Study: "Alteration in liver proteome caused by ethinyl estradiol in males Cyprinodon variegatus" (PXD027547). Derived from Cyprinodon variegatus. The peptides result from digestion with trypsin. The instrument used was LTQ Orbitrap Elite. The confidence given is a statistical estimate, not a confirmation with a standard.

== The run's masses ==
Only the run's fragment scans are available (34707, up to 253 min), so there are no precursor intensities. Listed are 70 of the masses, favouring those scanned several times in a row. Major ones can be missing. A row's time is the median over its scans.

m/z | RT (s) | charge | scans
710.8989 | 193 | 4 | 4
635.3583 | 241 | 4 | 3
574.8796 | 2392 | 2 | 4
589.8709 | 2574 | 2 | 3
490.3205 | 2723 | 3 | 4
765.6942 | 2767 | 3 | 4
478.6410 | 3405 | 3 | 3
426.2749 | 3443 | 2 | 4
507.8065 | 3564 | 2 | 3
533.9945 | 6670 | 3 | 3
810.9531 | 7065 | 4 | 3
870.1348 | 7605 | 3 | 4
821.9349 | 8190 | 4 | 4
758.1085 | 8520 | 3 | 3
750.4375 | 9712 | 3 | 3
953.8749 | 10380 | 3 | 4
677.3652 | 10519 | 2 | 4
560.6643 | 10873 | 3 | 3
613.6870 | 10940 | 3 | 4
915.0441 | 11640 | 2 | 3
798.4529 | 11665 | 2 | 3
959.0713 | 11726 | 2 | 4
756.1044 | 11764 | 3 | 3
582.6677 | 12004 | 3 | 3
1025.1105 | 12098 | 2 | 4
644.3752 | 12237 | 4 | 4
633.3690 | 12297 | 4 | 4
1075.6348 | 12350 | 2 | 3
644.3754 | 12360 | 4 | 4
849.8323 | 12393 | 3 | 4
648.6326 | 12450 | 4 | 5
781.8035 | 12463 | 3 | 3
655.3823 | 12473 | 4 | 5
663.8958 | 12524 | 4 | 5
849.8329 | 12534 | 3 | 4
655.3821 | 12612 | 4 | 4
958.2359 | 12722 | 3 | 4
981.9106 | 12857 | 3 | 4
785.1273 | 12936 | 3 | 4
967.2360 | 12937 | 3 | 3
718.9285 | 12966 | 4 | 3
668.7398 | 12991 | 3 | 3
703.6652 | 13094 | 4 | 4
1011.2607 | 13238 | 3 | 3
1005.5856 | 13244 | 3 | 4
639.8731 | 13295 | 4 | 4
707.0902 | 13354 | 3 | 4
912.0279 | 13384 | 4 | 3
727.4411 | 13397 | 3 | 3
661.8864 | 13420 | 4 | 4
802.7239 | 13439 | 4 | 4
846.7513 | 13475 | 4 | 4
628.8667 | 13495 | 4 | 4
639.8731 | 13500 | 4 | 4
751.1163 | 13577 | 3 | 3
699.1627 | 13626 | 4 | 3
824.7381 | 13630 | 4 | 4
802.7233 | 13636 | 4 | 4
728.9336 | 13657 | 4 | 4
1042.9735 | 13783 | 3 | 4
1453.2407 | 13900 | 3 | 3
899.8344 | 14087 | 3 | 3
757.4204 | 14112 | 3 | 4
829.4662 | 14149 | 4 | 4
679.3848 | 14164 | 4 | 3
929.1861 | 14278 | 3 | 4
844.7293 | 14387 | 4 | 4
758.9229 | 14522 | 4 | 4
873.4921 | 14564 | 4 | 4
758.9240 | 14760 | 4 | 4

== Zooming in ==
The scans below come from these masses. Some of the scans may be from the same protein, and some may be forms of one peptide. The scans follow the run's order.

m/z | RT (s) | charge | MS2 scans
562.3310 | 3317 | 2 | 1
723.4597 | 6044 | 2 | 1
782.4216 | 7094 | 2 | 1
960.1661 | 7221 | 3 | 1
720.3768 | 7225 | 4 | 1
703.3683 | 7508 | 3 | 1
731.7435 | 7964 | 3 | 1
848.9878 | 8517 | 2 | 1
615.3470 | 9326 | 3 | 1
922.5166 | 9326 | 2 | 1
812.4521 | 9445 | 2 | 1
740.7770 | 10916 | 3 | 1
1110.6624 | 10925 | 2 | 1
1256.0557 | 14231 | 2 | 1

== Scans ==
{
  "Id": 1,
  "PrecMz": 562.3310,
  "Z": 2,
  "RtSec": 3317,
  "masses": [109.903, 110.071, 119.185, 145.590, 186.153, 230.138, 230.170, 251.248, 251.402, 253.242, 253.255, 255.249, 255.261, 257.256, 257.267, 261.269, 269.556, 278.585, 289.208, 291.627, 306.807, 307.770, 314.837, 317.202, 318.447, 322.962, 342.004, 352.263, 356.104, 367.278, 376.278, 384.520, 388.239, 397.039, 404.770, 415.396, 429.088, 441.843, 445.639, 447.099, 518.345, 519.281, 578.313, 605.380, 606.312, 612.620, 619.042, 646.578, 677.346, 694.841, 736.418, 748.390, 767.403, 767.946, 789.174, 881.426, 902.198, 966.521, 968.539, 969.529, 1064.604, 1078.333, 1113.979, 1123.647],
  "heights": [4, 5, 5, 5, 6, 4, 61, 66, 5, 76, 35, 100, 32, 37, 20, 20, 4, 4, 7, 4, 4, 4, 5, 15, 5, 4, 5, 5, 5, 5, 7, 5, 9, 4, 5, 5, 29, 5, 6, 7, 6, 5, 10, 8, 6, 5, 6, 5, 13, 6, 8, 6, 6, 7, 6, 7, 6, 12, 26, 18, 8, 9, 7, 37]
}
What each peak is: 230.170 -> intact tag | 1123.647 -> precursor | 677.346 -> b5 | 578.313 -> a4 | 605.380 -> y4 | 376.278 -> y1 | 606.312 -> b4 | 518.345 -> y3 | 748.390 -> b6 | 519.281 -> b3
Top hit: [TMT6plex]-MSASAAK[TMT6plex]
Match confidence: fairly high
Competing matches: none found
Protein: SET nuclear proto-oncogene (SET, A0A3Q2DHG2)

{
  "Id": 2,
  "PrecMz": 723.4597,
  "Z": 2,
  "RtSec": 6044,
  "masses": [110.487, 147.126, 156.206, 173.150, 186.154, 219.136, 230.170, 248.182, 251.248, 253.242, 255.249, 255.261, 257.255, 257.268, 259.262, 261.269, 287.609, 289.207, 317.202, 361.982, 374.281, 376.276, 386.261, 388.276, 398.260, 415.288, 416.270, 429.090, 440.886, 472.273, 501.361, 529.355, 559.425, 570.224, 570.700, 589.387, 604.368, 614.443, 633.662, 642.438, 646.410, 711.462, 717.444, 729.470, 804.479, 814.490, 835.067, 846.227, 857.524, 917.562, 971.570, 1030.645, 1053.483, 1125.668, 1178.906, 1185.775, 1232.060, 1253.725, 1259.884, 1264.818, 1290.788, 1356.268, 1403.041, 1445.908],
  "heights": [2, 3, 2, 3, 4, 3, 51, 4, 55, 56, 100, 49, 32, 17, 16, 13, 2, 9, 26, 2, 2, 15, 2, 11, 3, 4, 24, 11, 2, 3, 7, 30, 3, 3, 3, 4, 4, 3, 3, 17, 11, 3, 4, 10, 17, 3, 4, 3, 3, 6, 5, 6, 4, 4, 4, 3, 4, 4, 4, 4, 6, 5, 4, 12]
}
What each peak is: 230.170 -> intact tag | 529.355 -> b3 | 317.202 -> b1 | 416.270 -> b2 | 804.479 -> y6 | 642.438 -> b4 | 376.276 -> y1 | 1445.908 -> precursor | 388.276 -> a2 | 646.410 -> y4 | 729.470 -> b5 | 289.207 -> a1 | 501.361 -> a3 | 917.562 -> y7 | 1030.645 -> y8 | 971.570 -> b8 | 717.444 -> y5 | 589.387 -> y3 | 857.524 -> b7 | 711.462 -> b5-H2O | 398.260 -> b2-H2O | 614.443 -> a4
Top hit: [TMT6plex]-SVLISAGNVK[TMT6plex]
Match confidence: high
Competing matches: none found
Protein: Dynein heavy chain hydrolytic ATP-binding dynein motor region domain-containing protein (A0A3Q2E6P2)

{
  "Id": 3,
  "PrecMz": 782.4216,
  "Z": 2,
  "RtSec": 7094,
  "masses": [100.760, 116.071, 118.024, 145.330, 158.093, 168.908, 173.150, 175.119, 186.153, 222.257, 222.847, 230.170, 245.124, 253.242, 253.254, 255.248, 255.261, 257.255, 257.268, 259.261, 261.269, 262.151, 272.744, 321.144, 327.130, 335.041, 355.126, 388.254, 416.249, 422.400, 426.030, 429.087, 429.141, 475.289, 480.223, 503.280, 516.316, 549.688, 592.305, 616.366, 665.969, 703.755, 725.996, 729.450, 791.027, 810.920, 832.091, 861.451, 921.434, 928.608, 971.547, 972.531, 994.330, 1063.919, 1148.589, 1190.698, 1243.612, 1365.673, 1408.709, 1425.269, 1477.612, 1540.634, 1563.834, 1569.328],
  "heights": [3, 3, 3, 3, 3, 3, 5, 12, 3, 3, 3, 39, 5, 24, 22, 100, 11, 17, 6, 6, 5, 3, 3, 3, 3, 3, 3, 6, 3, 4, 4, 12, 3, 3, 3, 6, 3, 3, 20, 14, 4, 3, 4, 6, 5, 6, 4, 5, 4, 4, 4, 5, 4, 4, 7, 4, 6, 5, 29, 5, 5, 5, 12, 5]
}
What each peak is: 230.170 -> intact tag | 592.305 -> y5 | 616.366 -> b3 | 1563.834 -> precursor | 175.119 -> y1 | 1148.589 -> y10 | 503.280 -> b2 | 388.254 -> a1 | 729.450 -> b4 | 972.531 -> b6 | 245.124 -> y2-NH3 | 475.289 -> a2 | 158.093 -> y1-NH3 | 262.151 -> y2 | 416.249 -> b1
Top hit: [TMT6plex]-WSLLQDQTTSR
Match confidence: high
Competing matches: none found
Protein: a variant or close relative of Keratin 8 (A0A3Q2DAH1)

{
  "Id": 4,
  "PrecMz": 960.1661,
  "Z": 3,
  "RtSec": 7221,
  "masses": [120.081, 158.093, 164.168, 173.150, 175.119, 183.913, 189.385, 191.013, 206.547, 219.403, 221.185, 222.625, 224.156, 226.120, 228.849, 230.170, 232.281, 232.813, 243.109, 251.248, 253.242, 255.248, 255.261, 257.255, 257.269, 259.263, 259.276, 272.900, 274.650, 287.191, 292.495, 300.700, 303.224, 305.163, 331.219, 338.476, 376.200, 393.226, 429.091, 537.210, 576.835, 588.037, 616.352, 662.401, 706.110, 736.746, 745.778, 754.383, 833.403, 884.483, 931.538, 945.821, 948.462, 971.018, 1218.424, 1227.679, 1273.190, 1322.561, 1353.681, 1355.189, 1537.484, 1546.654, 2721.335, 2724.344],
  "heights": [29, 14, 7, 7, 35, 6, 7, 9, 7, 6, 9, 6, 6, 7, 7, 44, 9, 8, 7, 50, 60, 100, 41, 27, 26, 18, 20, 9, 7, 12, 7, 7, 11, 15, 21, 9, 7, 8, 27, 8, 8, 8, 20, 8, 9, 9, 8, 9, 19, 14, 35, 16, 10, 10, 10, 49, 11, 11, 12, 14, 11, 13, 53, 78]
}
What each peak is: 1227.679 -> y12 | 230.170 -> intact tag | 175.119 -> y1 | 931.538 -> y9 | 120.081 -> immonium F | 331.219 -> b1 | 616.352 -> b4 | 833.403 -> b6 | 305.163 -> y2-NH3 | 158.093 -> y1-NH3 | 303.224 -> a1 | 662.401 -> y6 | 393.226 -> y3 | 376.200 -> y3-NH3
Top hit: [TMT6plex]-TLGDC[Carbamidomethyl]GFTNQTARPQAPATVGLAFR
Match confidence: fairly high
Competing matches: none found
Protein: Elongin-B (A0A3Q2CGI2)

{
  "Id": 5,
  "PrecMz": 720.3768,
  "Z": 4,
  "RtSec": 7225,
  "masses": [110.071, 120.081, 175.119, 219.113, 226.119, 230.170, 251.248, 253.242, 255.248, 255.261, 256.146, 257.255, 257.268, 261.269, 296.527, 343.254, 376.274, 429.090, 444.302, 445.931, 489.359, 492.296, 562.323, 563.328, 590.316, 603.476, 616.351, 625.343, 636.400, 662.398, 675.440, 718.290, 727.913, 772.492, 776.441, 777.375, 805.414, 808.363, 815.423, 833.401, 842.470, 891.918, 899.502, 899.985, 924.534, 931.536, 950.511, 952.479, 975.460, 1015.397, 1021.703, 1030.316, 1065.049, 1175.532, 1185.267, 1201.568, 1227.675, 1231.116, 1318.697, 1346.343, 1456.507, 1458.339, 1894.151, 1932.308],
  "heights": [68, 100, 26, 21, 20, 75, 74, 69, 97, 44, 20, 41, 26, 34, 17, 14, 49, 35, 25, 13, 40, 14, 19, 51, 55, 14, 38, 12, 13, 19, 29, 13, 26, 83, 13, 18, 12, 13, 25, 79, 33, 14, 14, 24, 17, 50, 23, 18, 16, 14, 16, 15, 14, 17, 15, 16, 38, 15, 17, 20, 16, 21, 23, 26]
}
Same neutral mass as scan 4, at another charge and at about the same time. The peaks in common include scan 4's b4, b6, y1, y6, y9 and y12.
What each peak is: 120.081 -> immonium F | 833.401 -> b6 | 230.170 -> intact tag | 563.328 -> y5 | 931.536 -> y9 | 616.351 -> b4 | 1227.675 -> y12 | 842.470 -> y16²⁺ | 175.119 -> y1 | 727.913 -> y14²⁺ | 444.302 -> b2 | 662.398 -> y6
Top hit: [TMT6plex]-TLGDC[Carbamidomethyl]GFTNQTARPQAPATVGLAFR
Match confidence: fairly high
Competing matches: none found
Protein: Elongin-B (A0A3Q2CGI2)

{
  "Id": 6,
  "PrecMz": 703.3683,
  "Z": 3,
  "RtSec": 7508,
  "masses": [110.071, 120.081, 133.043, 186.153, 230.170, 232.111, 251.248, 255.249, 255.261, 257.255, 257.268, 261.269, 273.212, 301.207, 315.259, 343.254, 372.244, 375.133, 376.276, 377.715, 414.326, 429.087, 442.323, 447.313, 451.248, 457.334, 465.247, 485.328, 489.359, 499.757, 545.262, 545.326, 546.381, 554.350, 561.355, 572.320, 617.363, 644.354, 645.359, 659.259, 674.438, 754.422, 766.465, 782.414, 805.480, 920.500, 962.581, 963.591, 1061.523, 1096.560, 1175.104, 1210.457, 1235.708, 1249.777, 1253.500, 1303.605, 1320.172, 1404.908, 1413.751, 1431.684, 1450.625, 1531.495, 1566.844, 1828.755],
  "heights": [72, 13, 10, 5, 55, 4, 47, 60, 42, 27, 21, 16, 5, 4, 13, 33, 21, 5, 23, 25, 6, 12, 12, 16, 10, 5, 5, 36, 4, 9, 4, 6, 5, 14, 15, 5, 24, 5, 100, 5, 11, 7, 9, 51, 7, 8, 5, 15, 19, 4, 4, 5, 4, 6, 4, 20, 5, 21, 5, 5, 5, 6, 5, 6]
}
What each peak is: 645.359 -> b4 | 110.071 -> immonium H | 230.170 -> intact tag | 782.414 -> b5 | 485.328 -> b3 | 617.363 -> a4 | 376.276 -> y1 | 372.244 -> b2 | 1303.605 -> b9 | 447.313 -> y2 | 561.355 -> y3 | 120.081 -> immonium F | 674.438 -> y4 | 133.043 -> immonium C(cam) | 920.500 -> y6 | 754.422 -> a5 | 805.480 -> y5 | 273.212 -> a1 | 457.334 -> a3 | 465.247 -> b6²⁺ | 375.133 -> internal C[Carbamidomethyl]VD | 545.262 -> b7²⁺ | 301.207 -> b1
Top hit: [TMT6plex]-AALC[Carbamidomethyl]HFC[Carbamidomethyl]VDMLNAK[TMT6plex]
Match confidence: high
Competing matches: none found
Protein: N-ethylmaleimide-sensitive factor attachment protein, alpha b (A0A3Q2G9D7)

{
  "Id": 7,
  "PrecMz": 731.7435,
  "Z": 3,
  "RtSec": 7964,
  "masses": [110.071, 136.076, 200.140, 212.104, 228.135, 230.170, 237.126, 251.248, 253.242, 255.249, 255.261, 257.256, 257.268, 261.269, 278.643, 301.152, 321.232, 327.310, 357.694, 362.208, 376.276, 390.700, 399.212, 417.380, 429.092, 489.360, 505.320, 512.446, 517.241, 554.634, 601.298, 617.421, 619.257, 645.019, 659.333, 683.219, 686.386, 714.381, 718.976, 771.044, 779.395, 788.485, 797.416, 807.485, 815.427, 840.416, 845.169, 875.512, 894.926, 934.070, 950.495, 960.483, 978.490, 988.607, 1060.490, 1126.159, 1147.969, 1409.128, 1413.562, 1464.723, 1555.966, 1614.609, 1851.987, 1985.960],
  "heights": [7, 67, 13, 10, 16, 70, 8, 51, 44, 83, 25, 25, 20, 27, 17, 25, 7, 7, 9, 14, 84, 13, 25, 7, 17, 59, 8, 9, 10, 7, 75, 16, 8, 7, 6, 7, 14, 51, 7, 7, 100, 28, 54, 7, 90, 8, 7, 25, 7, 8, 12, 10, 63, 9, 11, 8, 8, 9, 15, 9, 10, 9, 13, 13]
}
What each peak is: 815.427 -> b5 | 376.276 -> y1 | 601.298 -> b3 | 230.170 -> intact tag | 136.076 -> immonium Y | 978.490 -> b6 | 489.360 -> y2 | 797.416 -> b5-H2O | 714.381 -> b4 | 788.485 -> y5 | 875.512 -> y6 | 228.135 -> internal NL | 617.421 -> y3 | 362.208 -> a1 | 686.386 -> a4 | 200.140 -> internal NL-CO | 950.495 -> a6 | 212.104 -> internal PN | 960.483 -> b6-H2O | 988.607 -> y7
Top hit: [TMT6plex]-C[Carbamidomethyl]PNLTYLNLSGNQIK[TMT6plex]
Match confidence: high
Competing matches: none found
Protein: Acidic leucine-rich nuclear phosphoprotein 32 family member (A0A3Q2DNI0)

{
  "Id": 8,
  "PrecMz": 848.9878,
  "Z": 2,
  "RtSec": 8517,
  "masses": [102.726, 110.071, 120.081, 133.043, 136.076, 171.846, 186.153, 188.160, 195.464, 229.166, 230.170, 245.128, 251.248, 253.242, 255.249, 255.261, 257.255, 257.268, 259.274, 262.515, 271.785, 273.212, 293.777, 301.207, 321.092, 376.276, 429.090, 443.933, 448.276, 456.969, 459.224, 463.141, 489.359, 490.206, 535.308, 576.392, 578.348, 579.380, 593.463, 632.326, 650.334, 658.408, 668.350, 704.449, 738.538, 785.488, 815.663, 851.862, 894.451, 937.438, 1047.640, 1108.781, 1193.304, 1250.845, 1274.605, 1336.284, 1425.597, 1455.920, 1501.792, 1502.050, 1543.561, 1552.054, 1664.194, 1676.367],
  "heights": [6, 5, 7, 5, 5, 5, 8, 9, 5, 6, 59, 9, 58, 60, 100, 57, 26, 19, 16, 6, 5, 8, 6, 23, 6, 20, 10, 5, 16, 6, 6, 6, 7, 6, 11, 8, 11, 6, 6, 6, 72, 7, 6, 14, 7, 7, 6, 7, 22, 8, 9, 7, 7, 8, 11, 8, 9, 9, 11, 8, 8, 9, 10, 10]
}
What each peak is: 650.334 -> b4 | 230.170 -> intact tag | 301.207 -> b1 | 894.451 -> b6 | 376.276 -> y1 | 448.276 -> b2 | 704.449 -> y4 | 535.308 -> b3 | 1047.640 -> y7 | 576.392 -> y3 | 273.212 -> a1 | 120.081 -> immonium F | 489.359 -> y2 | 632.326 -> b4-H2O | 459.224 -> internal DPFV
Top hit: [TMT6plex]-AFSDPFVQSLK[TMT6plex]
Match confidence: high
Competing matches: none found
Protein: Heat shock protein 4b (A0A3Q2DAN5)

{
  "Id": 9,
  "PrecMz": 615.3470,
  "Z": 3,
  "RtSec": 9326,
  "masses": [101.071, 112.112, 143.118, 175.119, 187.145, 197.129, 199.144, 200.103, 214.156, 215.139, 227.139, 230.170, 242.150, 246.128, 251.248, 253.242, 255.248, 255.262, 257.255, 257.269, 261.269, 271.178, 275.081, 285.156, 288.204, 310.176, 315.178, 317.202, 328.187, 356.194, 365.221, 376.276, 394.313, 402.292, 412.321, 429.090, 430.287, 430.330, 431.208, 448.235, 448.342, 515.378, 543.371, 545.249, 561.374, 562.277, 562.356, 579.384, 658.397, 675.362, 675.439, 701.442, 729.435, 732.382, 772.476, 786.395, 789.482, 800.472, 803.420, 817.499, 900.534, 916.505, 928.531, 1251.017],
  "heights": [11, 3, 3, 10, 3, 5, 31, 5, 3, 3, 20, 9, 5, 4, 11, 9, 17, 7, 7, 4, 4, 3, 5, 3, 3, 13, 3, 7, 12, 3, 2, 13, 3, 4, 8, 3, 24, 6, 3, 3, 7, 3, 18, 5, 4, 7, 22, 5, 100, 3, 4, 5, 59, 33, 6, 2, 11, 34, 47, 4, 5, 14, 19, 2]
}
What each peak is: 658.397 -> b4 | 729.435 -> b5 | 803.420 -> y7 | 800.472 -> b6 | 732.382 -> y6 | 430.287 -> b2 | 928.531 -> b7 | 543.371 -> b3 | 916.505 -> y8 | 101.071 -> immonium Q | 175.119 -> y1 | 230.170 -> intact tag | 562.277 -> y4 | 317.202 -> b1 | 772.476 -> a6 | 275.081 -> internal NC[Carbamidomethyl] | 242.150 -> internal QI | 545.249 -> y4-NH3 | 701.442 -> a5 | 900.534 -> a7 | 200.103 -> internal AQ | 402.292 -> a2 | 214.156 -> internal QI-CO | 515.378 -> a3 | 271.178 -> y2-NH3 | 448.235 -> y3 | 285.156 -> internal GLN | 288.204 -> y2 | 356.194 -> internal AGLN | 675.362 -> y5 | 431.208 -> y3-NH3 | 786.395 -> y7-NH3
Top hit: [TMT6plex]-SLIDAAQIAGLNC[Carbamidomethyl]LR
Match confidence: high
Competing matches: none found
Protein: Heat shock protein 4b (A0A3Q2DAN5)

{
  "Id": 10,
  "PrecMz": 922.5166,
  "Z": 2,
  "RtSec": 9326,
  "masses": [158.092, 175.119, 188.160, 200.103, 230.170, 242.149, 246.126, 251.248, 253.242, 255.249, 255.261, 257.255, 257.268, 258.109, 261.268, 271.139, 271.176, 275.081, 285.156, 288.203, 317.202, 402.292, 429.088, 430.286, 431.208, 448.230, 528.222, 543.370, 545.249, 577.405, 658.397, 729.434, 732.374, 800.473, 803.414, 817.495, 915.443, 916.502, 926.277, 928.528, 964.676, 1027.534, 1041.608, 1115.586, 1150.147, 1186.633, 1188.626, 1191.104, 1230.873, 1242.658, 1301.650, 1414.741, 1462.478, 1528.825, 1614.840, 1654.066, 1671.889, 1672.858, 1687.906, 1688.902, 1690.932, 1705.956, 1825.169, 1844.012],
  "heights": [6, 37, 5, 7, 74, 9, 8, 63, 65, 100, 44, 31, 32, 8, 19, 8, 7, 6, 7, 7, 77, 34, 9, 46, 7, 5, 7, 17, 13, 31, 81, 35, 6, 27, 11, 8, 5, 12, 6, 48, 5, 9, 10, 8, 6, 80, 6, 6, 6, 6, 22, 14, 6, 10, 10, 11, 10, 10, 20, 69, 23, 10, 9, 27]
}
The same neutral mass as scan 9, in a different charge state and at about the same time. Shared peaks include that scan's b6, b7, y1, y2, y3, y6, y7 and y8.
What each peak is: 658.397 -> b4 | 1186.633 -> y11 | 317.202 -> b1 | 230.170 -> intact tag | 928.528 -> b7 | 430.286 -> b2 | 175.119 -> y1 | 729.434 -> b5 | 402.292 -> a2 | 1844.012 -> precursor | 800.473 -> b6 | 1301.650 -> y12 | 543.370 -> b3 | 1414.741 -> y13 | 545.249 -> y4-NH3 | 916.502 -> y8 | 803.414 -> y7 | 1041.608 -> b8 | 1027.534 -> y9-NH3 | 242.149 -> internal QI | 258.109 -> internal DAA | 1115.586 -> y10 | 271.139 -> internal AAQ | 431.208 -> y3-NH3 | 271.176 -> y2-NH3 | 288.203 -> y2 | 200.103 -> internal AQ | 285.156 -> internal GLN | 275.081 -> internal NC[Carbamidomethyl] | 732.374 -> y6 | 158.092 -> y1-NH3 | 448.230 -> y3
Top hit: [TMT6plex]-SLIDAAQIAGLNC[Carbamidomethyl]LR
Match confidence: high
Competing matches: none found
Protein: Heat shock protein 4b (A0A3Q2DAN5)

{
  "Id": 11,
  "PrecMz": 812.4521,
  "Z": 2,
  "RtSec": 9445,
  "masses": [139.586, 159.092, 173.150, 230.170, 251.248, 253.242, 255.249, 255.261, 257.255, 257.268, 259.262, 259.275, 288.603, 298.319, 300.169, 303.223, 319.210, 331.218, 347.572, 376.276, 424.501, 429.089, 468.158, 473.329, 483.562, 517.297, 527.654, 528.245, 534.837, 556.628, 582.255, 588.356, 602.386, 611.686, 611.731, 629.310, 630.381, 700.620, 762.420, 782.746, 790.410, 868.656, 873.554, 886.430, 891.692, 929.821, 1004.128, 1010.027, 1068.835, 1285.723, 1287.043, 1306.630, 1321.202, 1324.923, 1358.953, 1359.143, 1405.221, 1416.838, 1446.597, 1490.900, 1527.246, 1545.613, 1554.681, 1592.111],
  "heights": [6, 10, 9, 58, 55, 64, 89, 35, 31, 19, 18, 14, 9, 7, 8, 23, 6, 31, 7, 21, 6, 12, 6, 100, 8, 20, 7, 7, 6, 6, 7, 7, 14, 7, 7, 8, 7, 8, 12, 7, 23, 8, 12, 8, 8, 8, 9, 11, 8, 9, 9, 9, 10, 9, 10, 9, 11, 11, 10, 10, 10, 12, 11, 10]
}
What each peak is: 473.329 -> y2 | 230.170 -> intact tag | 331.218 -> b1 | 790.410 -> b4 | 303.223 -> a1 | 376.276 -> y1 | 517.297 -> b2 | 602.386 -> a3 | 762.420 -> a4 | 159.092 -> immonium W | 630.381 -> b3 | 588.356 -> y3
Top hit: [TMT6plex]-TWLC[Carbamidomethyl]VFDPK[TMT6plex]
Match confidence: high
Competing matches: none found
Protein: ArfGAP with FG repeats 2 (A0A3Q2CGK3)

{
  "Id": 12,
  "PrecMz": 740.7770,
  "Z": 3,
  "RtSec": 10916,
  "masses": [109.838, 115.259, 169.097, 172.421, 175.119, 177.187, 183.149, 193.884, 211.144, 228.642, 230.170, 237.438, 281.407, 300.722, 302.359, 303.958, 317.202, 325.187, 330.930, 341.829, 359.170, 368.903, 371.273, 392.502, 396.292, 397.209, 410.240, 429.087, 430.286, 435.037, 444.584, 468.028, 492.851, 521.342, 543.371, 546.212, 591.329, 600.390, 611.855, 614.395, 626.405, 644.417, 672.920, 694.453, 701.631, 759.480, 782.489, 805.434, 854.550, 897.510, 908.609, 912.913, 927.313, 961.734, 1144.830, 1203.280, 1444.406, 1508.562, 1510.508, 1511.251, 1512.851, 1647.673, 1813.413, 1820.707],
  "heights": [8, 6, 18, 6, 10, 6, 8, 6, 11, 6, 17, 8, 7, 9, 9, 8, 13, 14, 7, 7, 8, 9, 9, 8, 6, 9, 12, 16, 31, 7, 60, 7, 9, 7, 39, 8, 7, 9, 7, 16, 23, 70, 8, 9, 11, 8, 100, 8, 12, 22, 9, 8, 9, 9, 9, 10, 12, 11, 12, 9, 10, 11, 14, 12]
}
What each peak is: 782.489 -> y7 | 644.417 -> b4 | 543.371 -> b3 | 430.286 -> b2 | 626.405 -> b4-H2O | 897.510 -> y8 | 230.170 -> intact tag | 614.395 -> y5 | 325.187 -> internal PLN | 317.202 -> b1 | 854.550 -> b6 | 410.240 -> internal PAIQ | 175.119 -> y1 | 397.209 -> internal IDPA
Top hit: [TMT6plex]-SLLTPLNLEIDPAIQVVR
Match confidence: high
Competing matches: none found
Protein: Keratin 8 (A0A3Q2DAH1) (or a close relative)

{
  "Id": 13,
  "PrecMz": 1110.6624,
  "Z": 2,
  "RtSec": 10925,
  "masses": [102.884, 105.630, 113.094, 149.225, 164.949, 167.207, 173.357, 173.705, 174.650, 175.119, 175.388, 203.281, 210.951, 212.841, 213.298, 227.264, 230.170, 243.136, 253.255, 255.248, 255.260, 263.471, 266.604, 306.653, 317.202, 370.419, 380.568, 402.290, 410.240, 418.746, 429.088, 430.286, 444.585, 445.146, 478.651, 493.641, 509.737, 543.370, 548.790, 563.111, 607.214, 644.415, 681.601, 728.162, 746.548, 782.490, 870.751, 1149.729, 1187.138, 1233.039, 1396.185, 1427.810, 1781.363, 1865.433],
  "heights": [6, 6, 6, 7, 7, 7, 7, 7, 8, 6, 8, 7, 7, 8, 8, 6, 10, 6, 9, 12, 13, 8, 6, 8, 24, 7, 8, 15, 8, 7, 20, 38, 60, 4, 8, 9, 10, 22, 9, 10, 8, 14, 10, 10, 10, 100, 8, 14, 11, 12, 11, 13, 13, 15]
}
Same neutral mass as scan 12, at another charge and at about the same time. The peaks in common include scan 12's b1, b2, b3, b4, y1 and y7.
What each peak is: 782.490 -> y7 | 430.286 -> b2 | 317.202 -> b1 | 543.370 -> b3 | 402.290 -> a2 | 644.415 -> b4 | 230.170 -> intact tag | 410.240 -> internal PAIQ | 175.119 -> y1
Top hit: [TMT6plex]-SLLTPLNLEIDPAIQVVR
Match confidence: fairly high
Competing matches: none found
Protein: Keratin 8 (A0A3Q2DAH1) (or a close relative)

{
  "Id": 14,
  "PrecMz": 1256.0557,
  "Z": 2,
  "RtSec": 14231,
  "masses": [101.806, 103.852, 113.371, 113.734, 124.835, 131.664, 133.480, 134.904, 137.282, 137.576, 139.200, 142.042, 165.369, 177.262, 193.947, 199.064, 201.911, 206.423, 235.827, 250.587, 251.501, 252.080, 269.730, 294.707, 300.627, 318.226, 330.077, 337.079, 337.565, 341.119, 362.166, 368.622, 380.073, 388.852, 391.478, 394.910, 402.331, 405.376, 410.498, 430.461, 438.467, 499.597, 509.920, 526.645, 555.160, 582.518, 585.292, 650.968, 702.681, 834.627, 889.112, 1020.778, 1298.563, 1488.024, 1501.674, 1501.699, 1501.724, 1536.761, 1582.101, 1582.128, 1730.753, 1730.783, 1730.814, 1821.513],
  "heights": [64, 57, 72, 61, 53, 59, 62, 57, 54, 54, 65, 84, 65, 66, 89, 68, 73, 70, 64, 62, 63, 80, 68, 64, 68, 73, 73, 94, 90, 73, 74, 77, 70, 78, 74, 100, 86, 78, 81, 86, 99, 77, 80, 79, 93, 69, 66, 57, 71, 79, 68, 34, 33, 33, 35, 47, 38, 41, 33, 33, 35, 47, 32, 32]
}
What each peak is: no ion series assigned
Top hit: none found

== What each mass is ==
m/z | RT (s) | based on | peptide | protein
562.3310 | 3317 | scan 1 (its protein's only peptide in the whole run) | [TMT6plex]-MSASAAK[TMT6plex] | SET (rests on one peptide)
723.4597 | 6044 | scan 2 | [TMT6plex]-SVLISAGNVK[TMT6plex] | Dynein heavy chain hydrolytic ATP-binding dynein motor region domain-containing protein (A0A3Q2E6P2)
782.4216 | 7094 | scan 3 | [TMT6plex]-WSLLQDQTTSR | a variant or close relative of Keratin 8 (A0A3Q2DAH1)
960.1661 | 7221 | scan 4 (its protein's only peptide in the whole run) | [TMT6plex]-TLGDC[Carbamidomethyl]GFTNQTARPQAPATVGLAFR | Elongin-B (A0A3Q2CGI2) (rests on one peptide)
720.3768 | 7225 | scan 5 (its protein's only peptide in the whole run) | [TMT6plex]-TLGDC[Carbamidomethyl]GFTNQTARPQAPATVGLAFR | Elongin-B (A0A3Q2CGI2) (rests on one peptide)
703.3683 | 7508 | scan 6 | [TMT6plex]-AALC[Carbamidomethyl]HFC[Carbamidomethyl]VDMLNAK[TMT6plex] | N-ethylmaleimide-sensitive factor attachment protein, alpha b (A0A3Q2G9D7)
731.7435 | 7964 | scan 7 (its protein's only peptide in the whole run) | [TMT6plex]-C[Carbamidomethyl]PNLTYLNLSGNQIK[TMT6plex] | Acidic leucine-rich nuclear phosphoprotein 32 family member (A0A3Q2DNI0) (rests on one peptide)
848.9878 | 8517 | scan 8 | [TMT6plex]-AFSDPFVQSLK[TMT6plex] | Heat shock protein 4b (A0A3Q2DAN5)
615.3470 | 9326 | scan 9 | [TMT6plex]-SLIDAAQIAGLNC[Carbamidomethyl]LR | Heat shock protein 4b (A0A3Q2DAN5)
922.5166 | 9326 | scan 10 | [TMT6plex]-SLIDAAQIAGLNC[Carbamidomethyl]LR | Heat shock protein 4b (A0A3Q2DAN5)
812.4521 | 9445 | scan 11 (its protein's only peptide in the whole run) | [TMT6plex]-TWLC[Carbamidomethyl]VFDPK[TMT6plex] | ArfGAP with FG repeats 2 (A0A3Q2CGK3) (rests on one peptide)
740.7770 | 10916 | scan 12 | [TMT6plex]-SLLTPLNLEIDPAIQVVR | Keratin 8 (A0A3Q2DAH1) (or a close relative)
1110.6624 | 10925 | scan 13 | [TMT6plex]-SLLTPLNLEIDPAIQVVR | Keratin 8 (A0A3Q2DAH1) (or a close relative)
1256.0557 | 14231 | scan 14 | unlabelled | -

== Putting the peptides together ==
- Scans 3, 12 and 13: 2 peptides of Keratin 8 (A0A3Q2DAH1) or of its close relatives.
- Scans 8, 9 and 10: 2 peptides of Heat shock protein 4b (A0A3Q2DAN5). These scans cover residues 74-84 and 155-169 of its 845 residues.